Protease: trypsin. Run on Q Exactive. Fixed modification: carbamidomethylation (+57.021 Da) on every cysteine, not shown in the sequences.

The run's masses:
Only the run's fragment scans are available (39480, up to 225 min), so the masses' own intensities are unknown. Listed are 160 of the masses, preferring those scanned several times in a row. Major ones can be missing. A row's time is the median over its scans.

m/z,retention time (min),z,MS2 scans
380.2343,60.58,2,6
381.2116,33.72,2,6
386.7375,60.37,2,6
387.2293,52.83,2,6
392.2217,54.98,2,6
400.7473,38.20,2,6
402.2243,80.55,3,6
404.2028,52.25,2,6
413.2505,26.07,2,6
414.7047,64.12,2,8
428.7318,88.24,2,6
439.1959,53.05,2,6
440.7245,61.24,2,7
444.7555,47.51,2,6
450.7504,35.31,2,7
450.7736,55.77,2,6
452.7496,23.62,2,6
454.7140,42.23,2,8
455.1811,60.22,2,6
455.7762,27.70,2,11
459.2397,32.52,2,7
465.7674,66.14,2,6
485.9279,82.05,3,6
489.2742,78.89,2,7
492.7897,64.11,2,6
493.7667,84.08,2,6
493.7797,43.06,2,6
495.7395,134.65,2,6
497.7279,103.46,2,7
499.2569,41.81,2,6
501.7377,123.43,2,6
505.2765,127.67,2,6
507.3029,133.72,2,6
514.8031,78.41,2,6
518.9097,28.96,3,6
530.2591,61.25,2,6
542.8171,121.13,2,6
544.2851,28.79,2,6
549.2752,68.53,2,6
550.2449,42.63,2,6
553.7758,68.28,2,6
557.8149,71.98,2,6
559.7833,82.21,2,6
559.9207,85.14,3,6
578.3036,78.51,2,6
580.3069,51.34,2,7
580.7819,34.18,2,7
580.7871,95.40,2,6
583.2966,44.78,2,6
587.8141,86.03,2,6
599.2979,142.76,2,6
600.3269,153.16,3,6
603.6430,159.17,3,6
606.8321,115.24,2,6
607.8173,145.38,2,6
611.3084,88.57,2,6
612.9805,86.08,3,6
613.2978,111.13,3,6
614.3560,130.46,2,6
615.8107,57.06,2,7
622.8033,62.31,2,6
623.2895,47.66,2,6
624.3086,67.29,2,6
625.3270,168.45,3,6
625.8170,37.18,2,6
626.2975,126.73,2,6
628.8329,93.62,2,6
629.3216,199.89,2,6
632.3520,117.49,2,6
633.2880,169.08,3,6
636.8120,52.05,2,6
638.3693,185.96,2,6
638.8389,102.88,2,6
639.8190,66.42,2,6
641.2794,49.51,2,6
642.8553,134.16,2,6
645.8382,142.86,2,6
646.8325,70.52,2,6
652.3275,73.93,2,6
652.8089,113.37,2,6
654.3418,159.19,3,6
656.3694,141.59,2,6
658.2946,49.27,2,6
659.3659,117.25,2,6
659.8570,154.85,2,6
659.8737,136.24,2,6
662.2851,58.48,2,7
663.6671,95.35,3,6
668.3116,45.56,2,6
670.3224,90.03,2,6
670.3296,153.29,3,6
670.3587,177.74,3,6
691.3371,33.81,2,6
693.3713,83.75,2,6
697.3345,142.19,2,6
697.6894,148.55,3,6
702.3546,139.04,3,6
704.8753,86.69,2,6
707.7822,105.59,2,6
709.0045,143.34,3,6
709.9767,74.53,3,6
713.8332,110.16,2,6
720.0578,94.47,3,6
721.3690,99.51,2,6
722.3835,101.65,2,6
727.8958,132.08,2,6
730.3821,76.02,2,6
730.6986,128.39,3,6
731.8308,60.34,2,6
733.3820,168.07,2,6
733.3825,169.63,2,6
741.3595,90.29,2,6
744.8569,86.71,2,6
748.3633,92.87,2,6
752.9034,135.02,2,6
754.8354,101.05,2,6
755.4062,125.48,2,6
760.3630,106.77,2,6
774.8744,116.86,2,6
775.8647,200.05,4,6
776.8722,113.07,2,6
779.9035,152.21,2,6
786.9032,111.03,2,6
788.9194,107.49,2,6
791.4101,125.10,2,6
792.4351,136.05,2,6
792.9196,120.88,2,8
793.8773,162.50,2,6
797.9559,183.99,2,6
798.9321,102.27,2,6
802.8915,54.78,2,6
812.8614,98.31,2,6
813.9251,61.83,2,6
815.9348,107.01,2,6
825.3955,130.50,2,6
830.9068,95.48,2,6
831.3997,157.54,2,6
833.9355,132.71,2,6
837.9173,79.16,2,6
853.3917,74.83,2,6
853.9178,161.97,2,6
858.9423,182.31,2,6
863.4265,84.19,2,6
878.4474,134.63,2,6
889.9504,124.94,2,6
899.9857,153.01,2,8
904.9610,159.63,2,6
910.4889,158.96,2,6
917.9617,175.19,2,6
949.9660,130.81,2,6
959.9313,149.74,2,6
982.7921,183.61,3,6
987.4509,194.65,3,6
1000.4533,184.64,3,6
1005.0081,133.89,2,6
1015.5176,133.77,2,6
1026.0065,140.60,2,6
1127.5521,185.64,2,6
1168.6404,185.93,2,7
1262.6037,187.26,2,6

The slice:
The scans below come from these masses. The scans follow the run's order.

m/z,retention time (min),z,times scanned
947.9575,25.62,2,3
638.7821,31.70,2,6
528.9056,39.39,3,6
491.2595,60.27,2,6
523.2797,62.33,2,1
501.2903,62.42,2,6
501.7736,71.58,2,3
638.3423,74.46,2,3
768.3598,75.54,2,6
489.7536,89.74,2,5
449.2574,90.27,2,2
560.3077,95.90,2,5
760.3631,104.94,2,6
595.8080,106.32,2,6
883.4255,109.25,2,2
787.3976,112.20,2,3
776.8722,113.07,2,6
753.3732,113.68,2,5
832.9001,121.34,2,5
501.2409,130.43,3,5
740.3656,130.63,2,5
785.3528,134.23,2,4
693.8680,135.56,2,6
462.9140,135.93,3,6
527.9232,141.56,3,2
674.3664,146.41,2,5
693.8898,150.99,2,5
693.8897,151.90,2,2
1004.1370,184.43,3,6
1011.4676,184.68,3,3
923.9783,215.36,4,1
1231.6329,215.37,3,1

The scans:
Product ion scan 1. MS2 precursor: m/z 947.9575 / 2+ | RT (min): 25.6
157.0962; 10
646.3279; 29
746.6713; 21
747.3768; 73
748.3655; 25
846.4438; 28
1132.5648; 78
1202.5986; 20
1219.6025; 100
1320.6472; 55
Candidate peptides:
1) VGESTTSTGQTVTGTQANR - 90%
Fragment annotation: 646.3279 [y6], 747.3768 [y7], 846.4438 [y8], 1132.5648 [y11], 1320.6472 [y13], 157.0962 [b2]

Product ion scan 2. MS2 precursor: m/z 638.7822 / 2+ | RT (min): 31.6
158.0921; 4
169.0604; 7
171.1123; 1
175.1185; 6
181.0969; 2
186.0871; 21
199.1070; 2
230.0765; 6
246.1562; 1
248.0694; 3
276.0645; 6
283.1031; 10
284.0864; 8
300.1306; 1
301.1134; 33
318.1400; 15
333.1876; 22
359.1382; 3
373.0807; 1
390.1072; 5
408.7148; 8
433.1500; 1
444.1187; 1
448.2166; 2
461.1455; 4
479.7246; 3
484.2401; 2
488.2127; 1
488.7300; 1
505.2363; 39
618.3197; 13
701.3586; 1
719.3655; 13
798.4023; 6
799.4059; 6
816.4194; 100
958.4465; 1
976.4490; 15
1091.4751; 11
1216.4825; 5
Candidate peptides:
1) ANDCPTIGDSAR - 99%
Fragment annotation: 175.1185 [y1], 246.1562 [y2], 333.1876 [y3], 448.2166 [y4], 505.2363 [y5], 618.3197 [y6], 719.3655 [y7], 816.4194 [y8], 408.7148 [y8^2+], 976.4490 [y9], 488.7300 [y9^2+], 1091.4751 [y10], 186.0871 [b2], 301.1134 [b3], 461.1455 [b4], 488.2127 [y5-NH3], 701.3586 [y7-H2O], 798.4023 [y8-H2O], 958.4465 [y9-H2O], 479.7246 [y9-H2O^2+], 169.0604 [b2-NH3], 283.1031 [b3-H2O], 284.0864 [b3-NH3], 444.1187 [b4-NH3], 158.0921 [a2], 433.1500 [a4], 171.1123 [internal IG], 181.0969 [internal PT-H2O], 199.1070 [internal PT], 230.0765 [internal ND], 248.0694 [internal DC-CO], 276.0645 [internal DC], 359.1382 [internal CPT], 390.1072 [internal NDC], 484.2401 [internal PTIGD]

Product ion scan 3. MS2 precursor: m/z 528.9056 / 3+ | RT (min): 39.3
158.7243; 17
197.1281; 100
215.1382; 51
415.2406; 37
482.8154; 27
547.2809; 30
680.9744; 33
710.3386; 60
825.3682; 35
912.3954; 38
Candidate peptides:
1) ELEATESDYDREK - 90%
Fragment annotation: 547.2809 [y4], 710.3386 [y5], 825.3682 [y6], 912.3954 [y7], 215.1382 [a2]

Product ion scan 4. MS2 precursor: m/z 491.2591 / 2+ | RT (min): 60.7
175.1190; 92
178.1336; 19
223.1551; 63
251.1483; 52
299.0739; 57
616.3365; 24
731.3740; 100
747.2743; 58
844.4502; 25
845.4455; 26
Candidate peptides:
1) HIDNVLDR - 99%
Fragment annotation: 175.1190 [y1], 616.3365 [y5], 731.3740 [y6], 844.4502 [y7], 251.1483 [b2], 223.1551 [a2]

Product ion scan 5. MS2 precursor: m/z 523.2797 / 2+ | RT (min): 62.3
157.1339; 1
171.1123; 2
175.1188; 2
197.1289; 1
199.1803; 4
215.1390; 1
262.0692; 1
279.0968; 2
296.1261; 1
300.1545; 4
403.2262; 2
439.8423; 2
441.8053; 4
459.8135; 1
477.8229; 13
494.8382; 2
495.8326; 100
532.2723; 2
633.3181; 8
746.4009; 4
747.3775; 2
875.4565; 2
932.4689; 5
Candidate peptides:
1) LGEITEVER - 99%
Fragment annotation: 175.1188 [y1], 403.2262 [y3], 532.2723 [y4], 633.3181 [y5], 746.4009 [y6], 932.4689 [y8], 171.1123 [b2], 300.1545 [b3]

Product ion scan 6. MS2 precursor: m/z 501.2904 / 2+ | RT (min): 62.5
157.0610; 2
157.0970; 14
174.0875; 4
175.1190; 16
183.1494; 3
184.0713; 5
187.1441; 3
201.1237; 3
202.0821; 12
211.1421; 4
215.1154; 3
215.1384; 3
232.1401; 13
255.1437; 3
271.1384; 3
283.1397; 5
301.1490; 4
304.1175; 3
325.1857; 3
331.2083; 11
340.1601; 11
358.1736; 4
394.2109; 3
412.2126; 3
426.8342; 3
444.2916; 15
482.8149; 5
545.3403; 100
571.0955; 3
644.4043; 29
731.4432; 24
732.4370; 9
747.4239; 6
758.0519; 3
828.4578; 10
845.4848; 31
Candidate peptides:
1) GVNSVTLVGR - 99%
Fragment annotation: 175.1190 [y1], 232.1401 [y2], 331.2083 [y3], 444.2916 [y4], 545.3403 [y5], 644.4043 [y6], 731.4432 [y7], 845.4848 [y8], 157.0970 [b2], 271.1384 [b3], 358.1736 [b4], 215.1154 [y2-NH3], 828.4578 [y8-NH3], 340.1601 [b4-H2O], 174.0875 [internal NS-CO], 184.0713 [internal NS-H2O], 187.1441 [internal TL-CO], 201.1237 [internal VT], 202.0821 [internal NS], 215.1384 [internal TL], 283.1397 [internal VNS-H2O], 301.1490 [internal VNS]

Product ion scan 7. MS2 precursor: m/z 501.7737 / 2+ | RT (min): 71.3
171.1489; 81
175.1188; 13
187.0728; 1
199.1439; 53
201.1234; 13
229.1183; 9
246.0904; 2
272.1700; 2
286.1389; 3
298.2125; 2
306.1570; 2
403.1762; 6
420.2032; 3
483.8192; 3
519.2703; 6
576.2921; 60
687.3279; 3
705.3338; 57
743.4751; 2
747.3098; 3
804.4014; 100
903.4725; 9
Candidate peptides:
1) VVVEGVNMR - 99%
Fragment annotation: 175.1188 [y1], 306.1570 [y2], 420.2032 [y3], 519.2703 [y4], 576.2921 [y5], 705.3338 [y6], 804.4014 [y7], 903.4725 [y8], 199.1439 [b2], 298.2125 [b3], 403.1762 [y3-NH3], 687.3279 [y6-H2O], 171.1489 [a2], 187.0728 [internal EG], 201.1234 [internal VE-CO], 229.1183 [internal VE], 246.0904 [internal NM], 286.1389 [internal VEG]

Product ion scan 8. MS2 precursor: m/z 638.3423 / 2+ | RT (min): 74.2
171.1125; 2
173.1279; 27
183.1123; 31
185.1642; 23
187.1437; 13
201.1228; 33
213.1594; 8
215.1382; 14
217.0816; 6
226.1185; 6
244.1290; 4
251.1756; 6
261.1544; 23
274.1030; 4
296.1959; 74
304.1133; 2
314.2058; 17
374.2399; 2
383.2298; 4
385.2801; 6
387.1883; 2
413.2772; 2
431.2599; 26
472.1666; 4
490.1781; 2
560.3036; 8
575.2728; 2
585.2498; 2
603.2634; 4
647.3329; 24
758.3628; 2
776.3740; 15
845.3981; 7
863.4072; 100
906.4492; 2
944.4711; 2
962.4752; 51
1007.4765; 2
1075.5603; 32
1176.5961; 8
Candidate peptides:
1) VTLVSESEGLNK - 99%
Fragment annotation: 261.1544 [y2], 374.2399 [y3], 431.2599 [y4], 560.3036 [y5], 647.3329 [y6], 776.3740 [y7], 863.4072 [y8], 962.4752 [y9], 1075.5603 [y10], 1176.5961 [y11], 201.1228 [b2], 314.2058 [b3], 413.2772 [b4], 244.1290 [y2-NH3], 758.3628 [y7-H2O], 845.3981 [y8-H2O], 944.4711 [y9-H2O], 183.1123 [b2-H2O], 296.1959 [b3-H2O], 173.1279 [a2], 385.2801 [a4], 171.1125 [internal GL], 185.1642 [internal LV-CO], 187.1437 [internal TL-CO], 213.1594 [internal LV], 215.1382 [internal TL], 217.0816 [internal SE], 274.1030 [internal SEG], 304.1133 [internal SES], 387.1883 [internal SEGL]

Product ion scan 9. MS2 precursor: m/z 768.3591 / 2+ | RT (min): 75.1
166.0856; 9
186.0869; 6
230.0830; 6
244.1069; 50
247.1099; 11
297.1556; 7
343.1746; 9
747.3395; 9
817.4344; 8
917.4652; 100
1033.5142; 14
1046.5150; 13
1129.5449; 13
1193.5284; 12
Candidate peptides:
1) GWVM[Oxidation]EPVEQTTSR - 90%
Fragment annotation: 917.4652 [y8], 1046.5150 [y9], 244.1069 [b2], 343.1746 [b3], 1129.5449 [y10-CH4SO], 247.1099 [internal VM[Oxidation]]

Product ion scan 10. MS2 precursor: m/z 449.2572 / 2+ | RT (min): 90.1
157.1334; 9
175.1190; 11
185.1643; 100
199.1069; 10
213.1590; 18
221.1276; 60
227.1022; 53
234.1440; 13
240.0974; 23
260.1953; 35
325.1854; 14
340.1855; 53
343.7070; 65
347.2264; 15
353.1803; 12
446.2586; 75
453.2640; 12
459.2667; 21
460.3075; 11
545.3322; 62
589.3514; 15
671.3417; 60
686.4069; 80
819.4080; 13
Candidate peptides:
1) [Gln->pyro-Glu]-QQIVGELK - 95%
Fragment annotation: 260.1953 [y2], 446.2586 [y4], 545.3322 [y5], 240.0974 [b2], 353.1803 [b3], 325.1854 [a3]

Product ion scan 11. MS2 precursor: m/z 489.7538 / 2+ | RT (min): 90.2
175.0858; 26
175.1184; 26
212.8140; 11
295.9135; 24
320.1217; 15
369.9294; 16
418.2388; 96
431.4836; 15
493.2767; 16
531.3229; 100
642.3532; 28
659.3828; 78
Candidate peptides:
1) DGFQLGSVR - 99%
Fragment annotation: 175.1184 [y1], 418.2388 [y4], 531.3229 [y5], 659.3828 [y6], 320.1217 [b3], 642.3532 [y6-NH3]

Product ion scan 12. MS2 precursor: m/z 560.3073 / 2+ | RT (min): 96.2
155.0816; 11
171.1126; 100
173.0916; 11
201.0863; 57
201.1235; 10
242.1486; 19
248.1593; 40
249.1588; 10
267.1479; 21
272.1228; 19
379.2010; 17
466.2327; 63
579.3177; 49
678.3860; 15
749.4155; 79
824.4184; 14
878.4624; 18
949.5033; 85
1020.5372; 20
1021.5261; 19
Candidate peptides:
1) VAAEAVLSMTK - 99%
Fragment annotation: 248.1593 [y2], 379.2010 [y3], 466.2327 [y4], 579.3177 [y5], 678.3860 [y6], 749.4155 [y7], 878.4624 [y8], 949.5033 [y9], 1020.5372 [y10], 171.1126 [b2], 242.1486 [b3], 173.0916 [internal AE-CO], 201.0863 [internal AE], 201.1235 [internal LS], 272.1228 [internal AAE]

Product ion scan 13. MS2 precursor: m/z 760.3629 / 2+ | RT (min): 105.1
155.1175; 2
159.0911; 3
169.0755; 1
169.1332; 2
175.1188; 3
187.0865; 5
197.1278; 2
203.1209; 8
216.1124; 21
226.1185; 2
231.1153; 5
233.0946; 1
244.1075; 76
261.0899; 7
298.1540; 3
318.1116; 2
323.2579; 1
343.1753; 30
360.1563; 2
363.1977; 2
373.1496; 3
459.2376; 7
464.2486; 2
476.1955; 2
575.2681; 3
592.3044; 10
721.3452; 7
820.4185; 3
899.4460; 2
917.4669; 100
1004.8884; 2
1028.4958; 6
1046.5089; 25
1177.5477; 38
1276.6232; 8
Against scan 9, this peptide measures about 15.99 Da lighter. Recurring here: that scan's b2, b3, y8 and y9.
Candidate peptides:
1) GWVMEPVEQTTSR - 99%
Fragment annotation: 175.1188 [y1], 363.1977 [y3], 464.2486 [y4], 592.3044 [y5], 721.3452 [y6], 820.4185 [y7], 917.4669 [y8], 459.2376 [y8^2+], 1046.5089 [y9], 1177.5477 [y10], 1276.6232 [y11], 244.1075 [b2], 343.1753 [b3], 1028.4958 [y9-H2O], 216.1124 [a2], 169.1332 [internal PV-CO], 197.1278 [internal PV], 203.1209 [internal VM-CO], 231.1153 [internal VM], 233.0946 [internal ME-CO], 261.0899 [internal ME], 360.1563 [internal VME], 159.0911 [imm(W)]

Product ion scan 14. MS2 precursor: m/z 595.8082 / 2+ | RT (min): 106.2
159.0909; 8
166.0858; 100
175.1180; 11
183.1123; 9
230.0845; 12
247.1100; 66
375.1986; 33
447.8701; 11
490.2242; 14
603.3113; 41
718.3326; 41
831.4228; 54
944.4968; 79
Candidate peptides:
1) VM[Oxidation]IIDLDAER - 99%
Fragment annotation: 175.1180 [y1], 375.1986 [y3], 490.2242 [y4], 603.3113 [y5], 718.3326 [y6], 831.4228 [y7], 944.4968 [y8], 247.1100 [b2], 183.1123 [b2-CH4SO]

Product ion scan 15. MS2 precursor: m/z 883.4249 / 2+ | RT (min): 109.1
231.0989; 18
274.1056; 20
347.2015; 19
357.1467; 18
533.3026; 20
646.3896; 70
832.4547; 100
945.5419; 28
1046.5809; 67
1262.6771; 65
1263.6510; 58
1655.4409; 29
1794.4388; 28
Candidate peptides:
1) SGETEDTTIADLSVATR - 99%
Fragment annotation: 347.2015 [y3], 533.3026 [y5], 646.3896 [y6], 832.4547 [y8], 945.5419 [y9], 1046.5809 [y10], 1262.6771 [y12], 274.1056 [b3], 357.1467 [b4-H2O], 231.0989 [internal ET]

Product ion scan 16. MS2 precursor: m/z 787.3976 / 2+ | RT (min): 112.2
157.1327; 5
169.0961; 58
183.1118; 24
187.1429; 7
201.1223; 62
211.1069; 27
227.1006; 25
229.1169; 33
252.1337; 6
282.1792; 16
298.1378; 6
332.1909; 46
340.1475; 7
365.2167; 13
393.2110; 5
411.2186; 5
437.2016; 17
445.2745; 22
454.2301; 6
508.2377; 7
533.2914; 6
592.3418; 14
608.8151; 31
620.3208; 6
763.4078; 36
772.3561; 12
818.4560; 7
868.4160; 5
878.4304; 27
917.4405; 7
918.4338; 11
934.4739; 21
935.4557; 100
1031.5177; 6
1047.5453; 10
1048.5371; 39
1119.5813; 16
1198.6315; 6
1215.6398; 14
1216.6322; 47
Candidate peptides:
1) EVEPALGN[Deamidated]GNFLGQK - 98%
Fragment annotation: 332.1909 [y3], 445.2745 [y4], 592.3418 [y5], 763.4078 [y7], 878.4304 [y8], 935.4557 [y9], 1048.5371 [y10], 1119.5813 [y11], 1216.6322 [y12], 608.8151 [y12^2+], 229.1169 [b2], 918.4338 [y9-NH3], 1031.5177 [y10-NH3], 211.1069 [b2-H2O], 340.1475 [b3-H2O], 437.2016 [b4-H2O], 508.2377 [b5-H2O], 201.1223 [a2], 169.0961 [internal PA], 227.1006 [internal EP], 282.1792 [internal PAL], 298.1378 [internal EPA], 411.2186 [internal EPAL], 454.2301 [internal PALGN[Deamidated]]

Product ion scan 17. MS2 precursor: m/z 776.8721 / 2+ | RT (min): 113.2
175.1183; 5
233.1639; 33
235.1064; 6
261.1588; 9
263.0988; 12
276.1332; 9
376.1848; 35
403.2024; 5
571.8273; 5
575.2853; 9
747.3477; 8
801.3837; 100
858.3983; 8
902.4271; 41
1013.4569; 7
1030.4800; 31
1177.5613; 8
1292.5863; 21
Candidate peptides:
1) IFDFQTPETAGGNR - 99%
Fragment annotation: 175.1183 [y1], 403.2024 [y4], 575.2853 [y6], 801.3837 [y8], 902.4271 [y9], 1030.4800 [y10], 1177.5613 [y11], 1292.5863 [y12], 261.1588 [b2], 376.1848 [b3], 1013.4569 [y10-NH3], 233.1639 [a2], 276.1332 [internal FQ]

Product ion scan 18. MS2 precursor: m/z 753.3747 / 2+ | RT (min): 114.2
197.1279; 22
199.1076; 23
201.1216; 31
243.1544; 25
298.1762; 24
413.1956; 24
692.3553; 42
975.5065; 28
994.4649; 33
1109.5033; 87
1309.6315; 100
Candidate peptides:
1) VPTVDTSNPFICR - 90%
Fragment annotation: 692.3553 [y5], 1109.5033 [y9], 1309.6315 [y11], 197.1279 [b2], 298.1762 [b3], 199.1076 [internal PT], 201.1216 [internal TV]

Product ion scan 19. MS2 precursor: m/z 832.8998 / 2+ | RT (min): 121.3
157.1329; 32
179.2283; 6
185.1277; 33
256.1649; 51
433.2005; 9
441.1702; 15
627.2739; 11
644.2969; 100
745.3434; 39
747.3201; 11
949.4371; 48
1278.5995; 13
Candidate peptides:
1) AIAMSELGFTPNNDGK - 90%
Fragment annotation: 433.2005 [y4], 644.2969 [y6], 745.3434 [y7], 949.4371 [y9], 1278.5995 [y12], 185.1277 [b2], 256.1649 [b3], 627.2739 [y6-NH3], 157.1329 [a2], 441.1702 [internal PNND]

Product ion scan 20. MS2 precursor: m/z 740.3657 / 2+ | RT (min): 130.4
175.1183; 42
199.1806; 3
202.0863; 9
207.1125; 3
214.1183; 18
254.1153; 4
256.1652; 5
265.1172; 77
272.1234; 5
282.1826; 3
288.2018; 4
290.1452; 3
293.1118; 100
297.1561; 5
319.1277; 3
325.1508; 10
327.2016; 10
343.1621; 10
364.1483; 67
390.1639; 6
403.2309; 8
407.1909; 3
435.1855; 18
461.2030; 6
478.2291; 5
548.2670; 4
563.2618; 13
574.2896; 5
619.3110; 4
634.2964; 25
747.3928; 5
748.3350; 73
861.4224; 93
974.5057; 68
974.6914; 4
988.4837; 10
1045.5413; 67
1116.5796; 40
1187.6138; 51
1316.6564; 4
Candidate peptides:
1) YEAAALLNACLDR - 99%
Fragment annotation: 175.1183 [y1], 290.1452 [y2], 403.2309 [y3], 563.2618 [y4], 634.2964 [y5], 748.3350 [y6], 861.4224 [y7], 974.5057 [y8], 1045.5413 [y9], 1116.5796 [y10], 1187.6138 [y11], 1316.6564 [y12], 293.1118 [b2], 364.1483 [b3], 435.1855 [b4], 619.3110 [b6], 265.1172 [a2], 407.1909 [a4], 214.1183 [internal AAA], 256.1652 [internal AAL], 272.1234 [internal EAA], 327.2016 [internal AAAL], 343.1621 [internal EAAA]

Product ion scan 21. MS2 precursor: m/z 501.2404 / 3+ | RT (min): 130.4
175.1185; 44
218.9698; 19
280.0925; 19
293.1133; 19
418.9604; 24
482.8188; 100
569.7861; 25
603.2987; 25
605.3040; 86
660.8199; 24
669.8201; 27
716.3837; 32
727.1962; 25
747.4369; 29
Candidate peptides:
1) YEAAALLNACLDR with a sodium ion in place of a proton (+21.982 Da); the site is not settled - 40%
Fragment annotation: 175.1185 [y1], 569.7861 [y10^2+], 605.3040 [y11^2+], 669.8201 [y12^2+], 293.1133 [b2], 660.8199 [y12-H2O^2+]

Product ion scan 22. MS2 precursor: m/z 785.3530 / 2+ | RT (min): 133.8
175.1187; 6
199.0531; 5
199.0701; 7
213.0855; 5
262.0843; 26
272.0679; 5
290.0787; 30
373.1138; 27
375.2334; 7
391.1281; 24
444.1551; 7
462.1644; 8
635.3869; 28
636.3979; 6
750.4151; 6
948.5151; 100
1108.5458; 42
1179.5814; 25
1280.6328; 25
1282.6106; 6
Candidate peptides:
1) CETACPTDFLSIR - 99%
Fragment annotation: 175.1187 [y1], 375.2334 [y3], 635.3869 [y5], 750.4151 [y6], 948.5151 [y8], 1108.5458 [y9], 1179.5814 [y10], 1280.6328 [y11], 290.0787 [b2], 391.1281 [b3], 462.1644 [b4], 272.0679 [b2-H2O], 373.1138 [b3-H2O], 444.1551 [b4-H2O], 262.0843 [a2]

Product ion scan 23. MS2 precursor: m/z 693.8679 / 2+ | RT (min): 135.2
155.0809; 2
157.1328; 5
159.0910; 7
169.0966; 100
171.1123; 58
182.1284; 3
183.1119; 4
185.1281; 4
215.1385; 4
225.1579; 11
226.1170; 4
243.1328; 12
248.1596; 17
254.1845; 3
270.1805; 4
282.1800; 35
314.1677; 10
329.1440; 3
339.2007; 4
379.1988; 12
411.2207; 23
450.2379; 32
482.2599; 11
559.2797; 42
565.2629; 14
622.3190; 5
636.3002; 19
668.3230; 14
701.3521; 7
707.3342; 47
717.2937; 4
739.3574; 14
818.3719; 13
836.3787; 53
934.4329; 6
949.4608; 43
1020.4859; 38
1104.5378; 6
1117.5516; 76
Candidate peptides:
1) GLVPAIEAADAMTK - 99%
Fragment annotation: 248.1596 [y2], 379.1988 [y3], 450.2379 [y4], 565.2629 [y5], 636.3002 [y6], 707.3342 [y7], 836.3787 [y8], 949.4608 [y9], 1117.5516 [y11], 559.2797 [y11^2+], 171.1123 [b2], 270.1805 [b3], 818.3719 [y8-H2O], 157.1328 [internal AI-CO], 169.0966 [internal PA], 185.1281 [internal AI], 215.1385 [internal IE-CO], 243.1328 [internal IE], 282.1800 [internal PAI], 314.1677 [internal AIE], 329.1440 [internal AADA], 411.2207 [internal PAIE], 482.2599 [internal PAIEA]

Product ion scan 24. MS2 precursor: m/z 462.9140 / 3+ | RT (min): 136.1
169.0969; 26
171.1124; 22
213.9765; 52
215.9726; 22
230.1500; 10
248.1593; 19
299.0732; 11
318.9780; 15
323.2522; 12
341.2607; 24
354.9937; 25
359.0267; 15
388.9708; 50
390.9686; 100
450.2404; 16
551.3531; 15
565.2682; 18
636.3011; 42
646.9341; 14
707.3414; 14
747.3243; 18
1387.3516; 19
The same neutral mass as scan 23, in a different charge state. The peaks in common include scan 23's b2, y2, y4, y5, y6 and y7.
Candidate peptides:
1) GLVPAIEAADAMTK - 99%
Fragment annotation: 248.1593 [y2], 450.2404 [y4], 565.2682 [y5], 636.3011 [y6], 707.3414 [y7], 171.1124 [b2], 551.3531 [b6], 230.1500 [y2-H2O]

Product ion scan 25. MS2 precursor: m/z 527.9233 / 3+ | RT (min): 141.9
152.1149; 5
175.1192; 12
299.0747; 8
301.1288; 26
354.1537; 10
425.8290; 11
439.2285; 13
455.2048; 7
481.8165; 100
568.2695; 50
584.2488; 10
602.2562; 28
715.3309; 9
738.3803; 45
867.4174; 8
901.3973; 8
Candidate peptides:
1) HYATELEGLETYR - 99%
Fragment annotation: 175.1192 [y1], 439.2285 [y3], 568.2695 [y4], 738.3803 [y6], 867.4174 [y7], 301.1288 [b2], 602.2562 [b5], 715.3309 [b6], 901.3973 [b8], 354.1537 [b3-H2O], 455.2048 [b4-H2O], 584.2488 [b5-H2O]

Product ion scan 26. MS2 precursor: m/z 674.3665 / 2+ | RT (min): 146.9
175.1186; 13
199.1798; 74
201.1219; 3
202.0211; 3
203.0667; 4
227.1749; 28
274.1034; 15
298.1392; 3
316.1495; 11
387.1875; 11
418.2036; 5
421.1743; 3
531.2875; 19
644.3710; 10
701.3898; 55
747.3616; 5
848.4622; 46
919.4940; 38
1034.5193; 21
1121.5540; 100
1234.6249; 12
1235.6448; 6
Candidate peptides:
1) ILSDAFGLINER - 99%
Fragment annotation: 175.1186 [y1], 418.2036 [y3], 531.2875 [y4], 644.3710 [y5], 701.3898 [y6], 848.4622 [y7], 919.4940 [y8], 1034.5193 [y9], 1121.5540 [y10], 227.1749 [b2], 199.1798 [a2], 201.1219 [internal LS], 203.0667 [internal SD], 274.1034 [internal SDA], 298.1392 [internal LSD-H2O], 316.1495 [internal LSD], 387.1875 [internal LSDA]

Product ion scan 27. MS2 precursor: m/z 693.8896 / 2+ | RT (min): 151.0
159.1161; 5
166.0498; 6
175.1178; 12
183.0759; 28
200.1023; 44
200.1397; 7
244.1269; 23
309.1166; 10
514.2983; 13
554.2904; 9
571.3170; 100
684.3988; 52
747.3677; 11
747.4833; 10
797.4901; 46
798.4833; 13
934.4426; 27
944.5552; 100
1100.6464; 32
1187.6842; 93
Candidate peptides:
1) AQSGVFLIGPLER - 99%
Fragment annotation: 175.1178 [y1], 514.2983 [y4], 571.3170 [y5], 684.3988 [y6], 797.4901 [y7], 944.5552 [y8], 1100.6464 [y10], 1187.6842 [y11], 200.1023 [b2], 554.2904 [y5-NH3], 183.0759 [b2-NH3], 244.1269 [internal SGV]

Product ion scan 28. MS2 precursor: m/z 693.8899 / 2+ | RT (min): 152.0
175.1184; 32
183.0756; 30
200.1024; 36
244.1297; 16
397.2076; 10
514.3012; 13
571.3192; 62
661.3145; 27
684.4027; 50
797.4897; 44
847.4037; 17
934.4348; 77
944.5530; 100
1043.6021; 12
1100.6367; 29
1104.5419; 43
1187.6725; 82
The same precursor as scan 27. The peaks in common include scan 27's y1, y4, y5, y6, y7, y8, y10 and y11.
Candidate peptides:
1) AQSGVFLIGPLER - 99%
Fragment annotation: 175.1184 [y1], 514.3012 [y4], 571.3192 [y5], 684.4027 [y6], 797.4897 [y7], 944.5530 [y8], 1100.6367 [y10], 1187.6725 [y11], 200.1024 [b2], 183.0756 [b2-NH3], 244.1297 [internal SGV], 397.2076 [internal GPLE]

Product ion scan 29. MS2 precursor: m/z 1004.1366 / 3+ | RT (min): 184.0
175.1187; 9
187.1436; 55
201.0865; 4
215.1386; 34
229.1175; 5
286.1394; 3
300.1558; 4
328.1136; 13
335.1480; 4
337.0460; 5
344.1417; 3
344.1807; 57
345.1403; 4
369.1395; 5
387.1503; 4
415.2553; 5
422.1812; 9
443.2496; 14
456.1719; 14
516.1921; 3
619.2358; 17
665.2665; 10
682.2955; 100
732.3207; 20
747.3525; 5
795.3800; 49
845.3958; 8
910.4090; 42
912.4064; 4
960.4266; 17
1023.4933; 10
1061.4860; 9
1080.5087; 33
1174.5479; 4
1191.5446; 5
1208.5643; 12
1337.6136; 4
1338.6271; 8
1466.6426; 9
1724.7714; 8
Candidate peptides:
1) TIEVPDDQYILDAAEEQGIDLPYSCR - 99%
Fragment annotation: 175.1187 [y1], 335.1480 [y2], 422.1812 [y3], 682.2955 [y5], 795.3800 [y6], 910.4090 [y7], 1023.4933 [y8], 1080.5087 [y9], 1208.5643 [y10], 1337.6136 [y11], 1466.6426 [y12], 215.1386 [b2], 344.1807 [b3], 443.2496 [b4], 1061.4860 [b9], 1174.5479 [b10], 665.2665 [y5-NH3], 1191.5446 [y10-NH3], 187.1436 [a2], 415.2553 [a4], 201.0865 [internal AE], 229.1175 [internal EV], 286.1394 [internal GID], 300.1558 [internal LDA], 328.1136 [internal PDD], 369.1395 [internal EEQ-H2O], 387.1503 [internal EEQ], 456.1719 [internal PDDQ], 619.2358 [internal PDDQY], 732.3207 [internal PDDQYI]

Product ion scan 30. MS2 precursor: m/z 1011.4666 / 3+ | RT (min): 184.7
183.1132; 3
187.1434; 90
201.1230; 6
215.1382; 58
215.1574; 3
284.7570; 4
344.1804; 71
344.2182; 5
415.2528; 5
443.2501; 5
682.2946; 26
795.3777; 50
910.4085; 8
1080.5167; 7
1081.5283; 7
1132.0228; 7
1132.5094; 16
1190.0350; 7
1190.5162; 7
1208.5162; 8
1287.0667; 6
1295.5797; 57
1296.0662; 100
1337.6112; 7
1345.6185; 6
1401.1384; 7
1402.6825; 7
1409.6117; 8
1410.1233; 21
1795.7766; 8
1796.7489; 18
Candidate peptides:
1) TIEVPDDQYILDAAEEQGIDLPYSCR + a sodium ion in place of a proton (+21.982 Da) (site open) - 40%
Fragment annotation: 682.2946 [y5], 795.3777 [y6], 910.4085 [y7], 1080.5167 [y9], 1337.6112 [y11], 1132.0228 [y19^2+], 1295.5797 [y22^2+], 1409.6117 [y24^2+], 215.1382 [b2], 344.1804 [b3], 443.2501 [b4], 1402.6825 [b12], 1287.0667 [y22-NH3^2+], 1401.1384 [y24-NH3^2+], 187.1434 [a2], 415.2528 [a4], 1081.5283 [y9 M+1], 1410.1233 [y24^2+ M+1]

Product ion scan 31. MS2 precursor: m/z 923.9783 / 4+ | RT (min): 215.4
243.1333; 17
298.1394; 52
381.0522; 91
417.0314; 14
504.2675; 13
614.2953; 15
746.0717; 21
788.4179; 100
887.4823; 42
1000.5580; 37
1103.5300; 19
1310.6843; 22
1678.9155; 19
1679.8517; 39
Candidate peptides:
1) LEETIAGFNQILAGELDSLPEAAFYLVGNIEEVK - 60%
Fragment annotation: 504.2675 [y4], 788.4179 [y7], 887.4823 [y8], 1000.5580 [y9], 1310.6843 [y11], 243.1333 [b2], 1103.5300 [b10], 298.1394 [internal PEA]

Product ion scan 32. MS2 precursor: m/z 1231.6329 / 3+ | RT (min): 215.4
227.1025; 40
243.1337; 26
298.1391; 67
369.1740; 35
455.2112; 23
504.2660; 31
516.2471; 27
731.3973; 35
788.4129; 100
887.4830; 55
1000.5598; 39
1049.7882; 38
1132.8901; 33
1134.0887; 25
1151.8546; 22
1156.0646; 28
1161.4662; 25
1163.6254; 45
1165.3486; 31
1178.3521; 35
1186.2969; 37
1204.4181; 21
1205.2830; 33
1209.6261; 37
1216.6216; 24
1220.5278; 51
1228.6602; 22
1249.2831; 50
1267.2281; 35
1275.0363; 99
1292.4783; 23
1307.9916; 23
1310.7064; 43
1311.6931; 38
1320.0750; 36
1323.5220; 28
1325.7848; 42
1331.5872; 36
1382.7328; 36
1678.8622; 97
Candidate peptides:
1) LEETIAGFNQILAGELDSLPEAAFYLVGNIEEVK - 90%
Fragment annotation: 504.2660 [y4], 731.3973 [y6], 788.4129 [y7], 887.4830 [y8], 1000.5598 [y9], 1163.6254 [y10], 1310.7064 [y11], 1678.8622 [y15], 243.1337 [b2], 1216.6216 [b11], 455.2112 [b4-H2O], 1311.6931 [b12-H2O], 1382.7328 [b13-H2O], 298.1391 [internal PEA], 369.1740 [internal PEAA], 516.2471 [internal PEAAF]

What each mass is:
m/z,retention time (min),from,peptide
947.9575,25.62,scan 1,VGESTTSTGQTVTGTQANR
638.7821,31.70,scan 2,ANDCPTIGDSAR
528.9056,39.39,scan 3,ELEATESDYDREK
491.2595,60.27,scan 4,HIDNVLDR
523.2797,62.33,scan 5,LGEITEVER
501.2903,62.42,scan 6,GVNSVTLVGR
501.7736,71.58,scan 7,VVVEGVNMR
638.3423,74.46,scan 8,VTLVSESEGLNK
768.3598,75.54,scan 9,GWVM[Oxidation]EPVEQTTSR
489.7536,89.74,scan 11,DGFQLGSVR
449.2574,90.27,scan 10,[Gln->pyro-Glu]-QQIVGELK
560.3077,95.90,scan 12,VAAEAVLSMTK
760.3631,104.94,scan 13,GWVMEPVEQTTSR
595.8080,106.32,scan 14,VM[Oxidation]IIDLDAER
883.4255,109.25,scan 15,SGETEDTTIADLSVATR
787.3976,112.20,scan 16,EVEPALGN[Deamidated]GNFLGQK
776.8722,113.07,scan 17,IFDFQTPETAGGNR
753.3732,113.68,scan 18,VPTVDTSNPFICR
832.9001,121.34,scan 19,AIAMSELGFTPNNDGK
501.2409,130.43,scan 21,YEAAALLNACLDR with a sodium ion in place of a proton (+21.982 Da) (unlocalised) (only a guess)
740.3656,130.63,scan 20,YEAAALLNACLDR
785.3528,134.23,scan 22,CETACPTDFLSIR
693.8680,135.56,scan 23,GLVPAIEAADAMTK
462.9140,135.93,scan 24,GLVPAIEAADAMTK
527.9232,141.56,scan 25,HYATELEGLETYR
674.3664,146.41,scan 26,ILSDAFGLINER
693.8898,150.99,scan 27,AQSGVFLIGPLER
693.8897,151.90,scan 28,AQSGVFLIGPLER
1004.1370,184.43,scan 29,TIEVPDDQYILDAAEEQGIDLPYSCR
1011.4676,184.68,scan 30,"TIEVPDDQYILDAAEEQGIDLPYSCR, carrying a sodium ion in place of a proton (+21.982 Da) at an undetermined site (only a guess)"
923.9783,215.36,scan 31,LEETIAGFNQILAGELDSLPEAAFYLVGNIEEVK (uncertain)
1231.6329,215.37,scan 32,LEETIAGFNQILAGELDSLPEAAFYLVGNIEEVK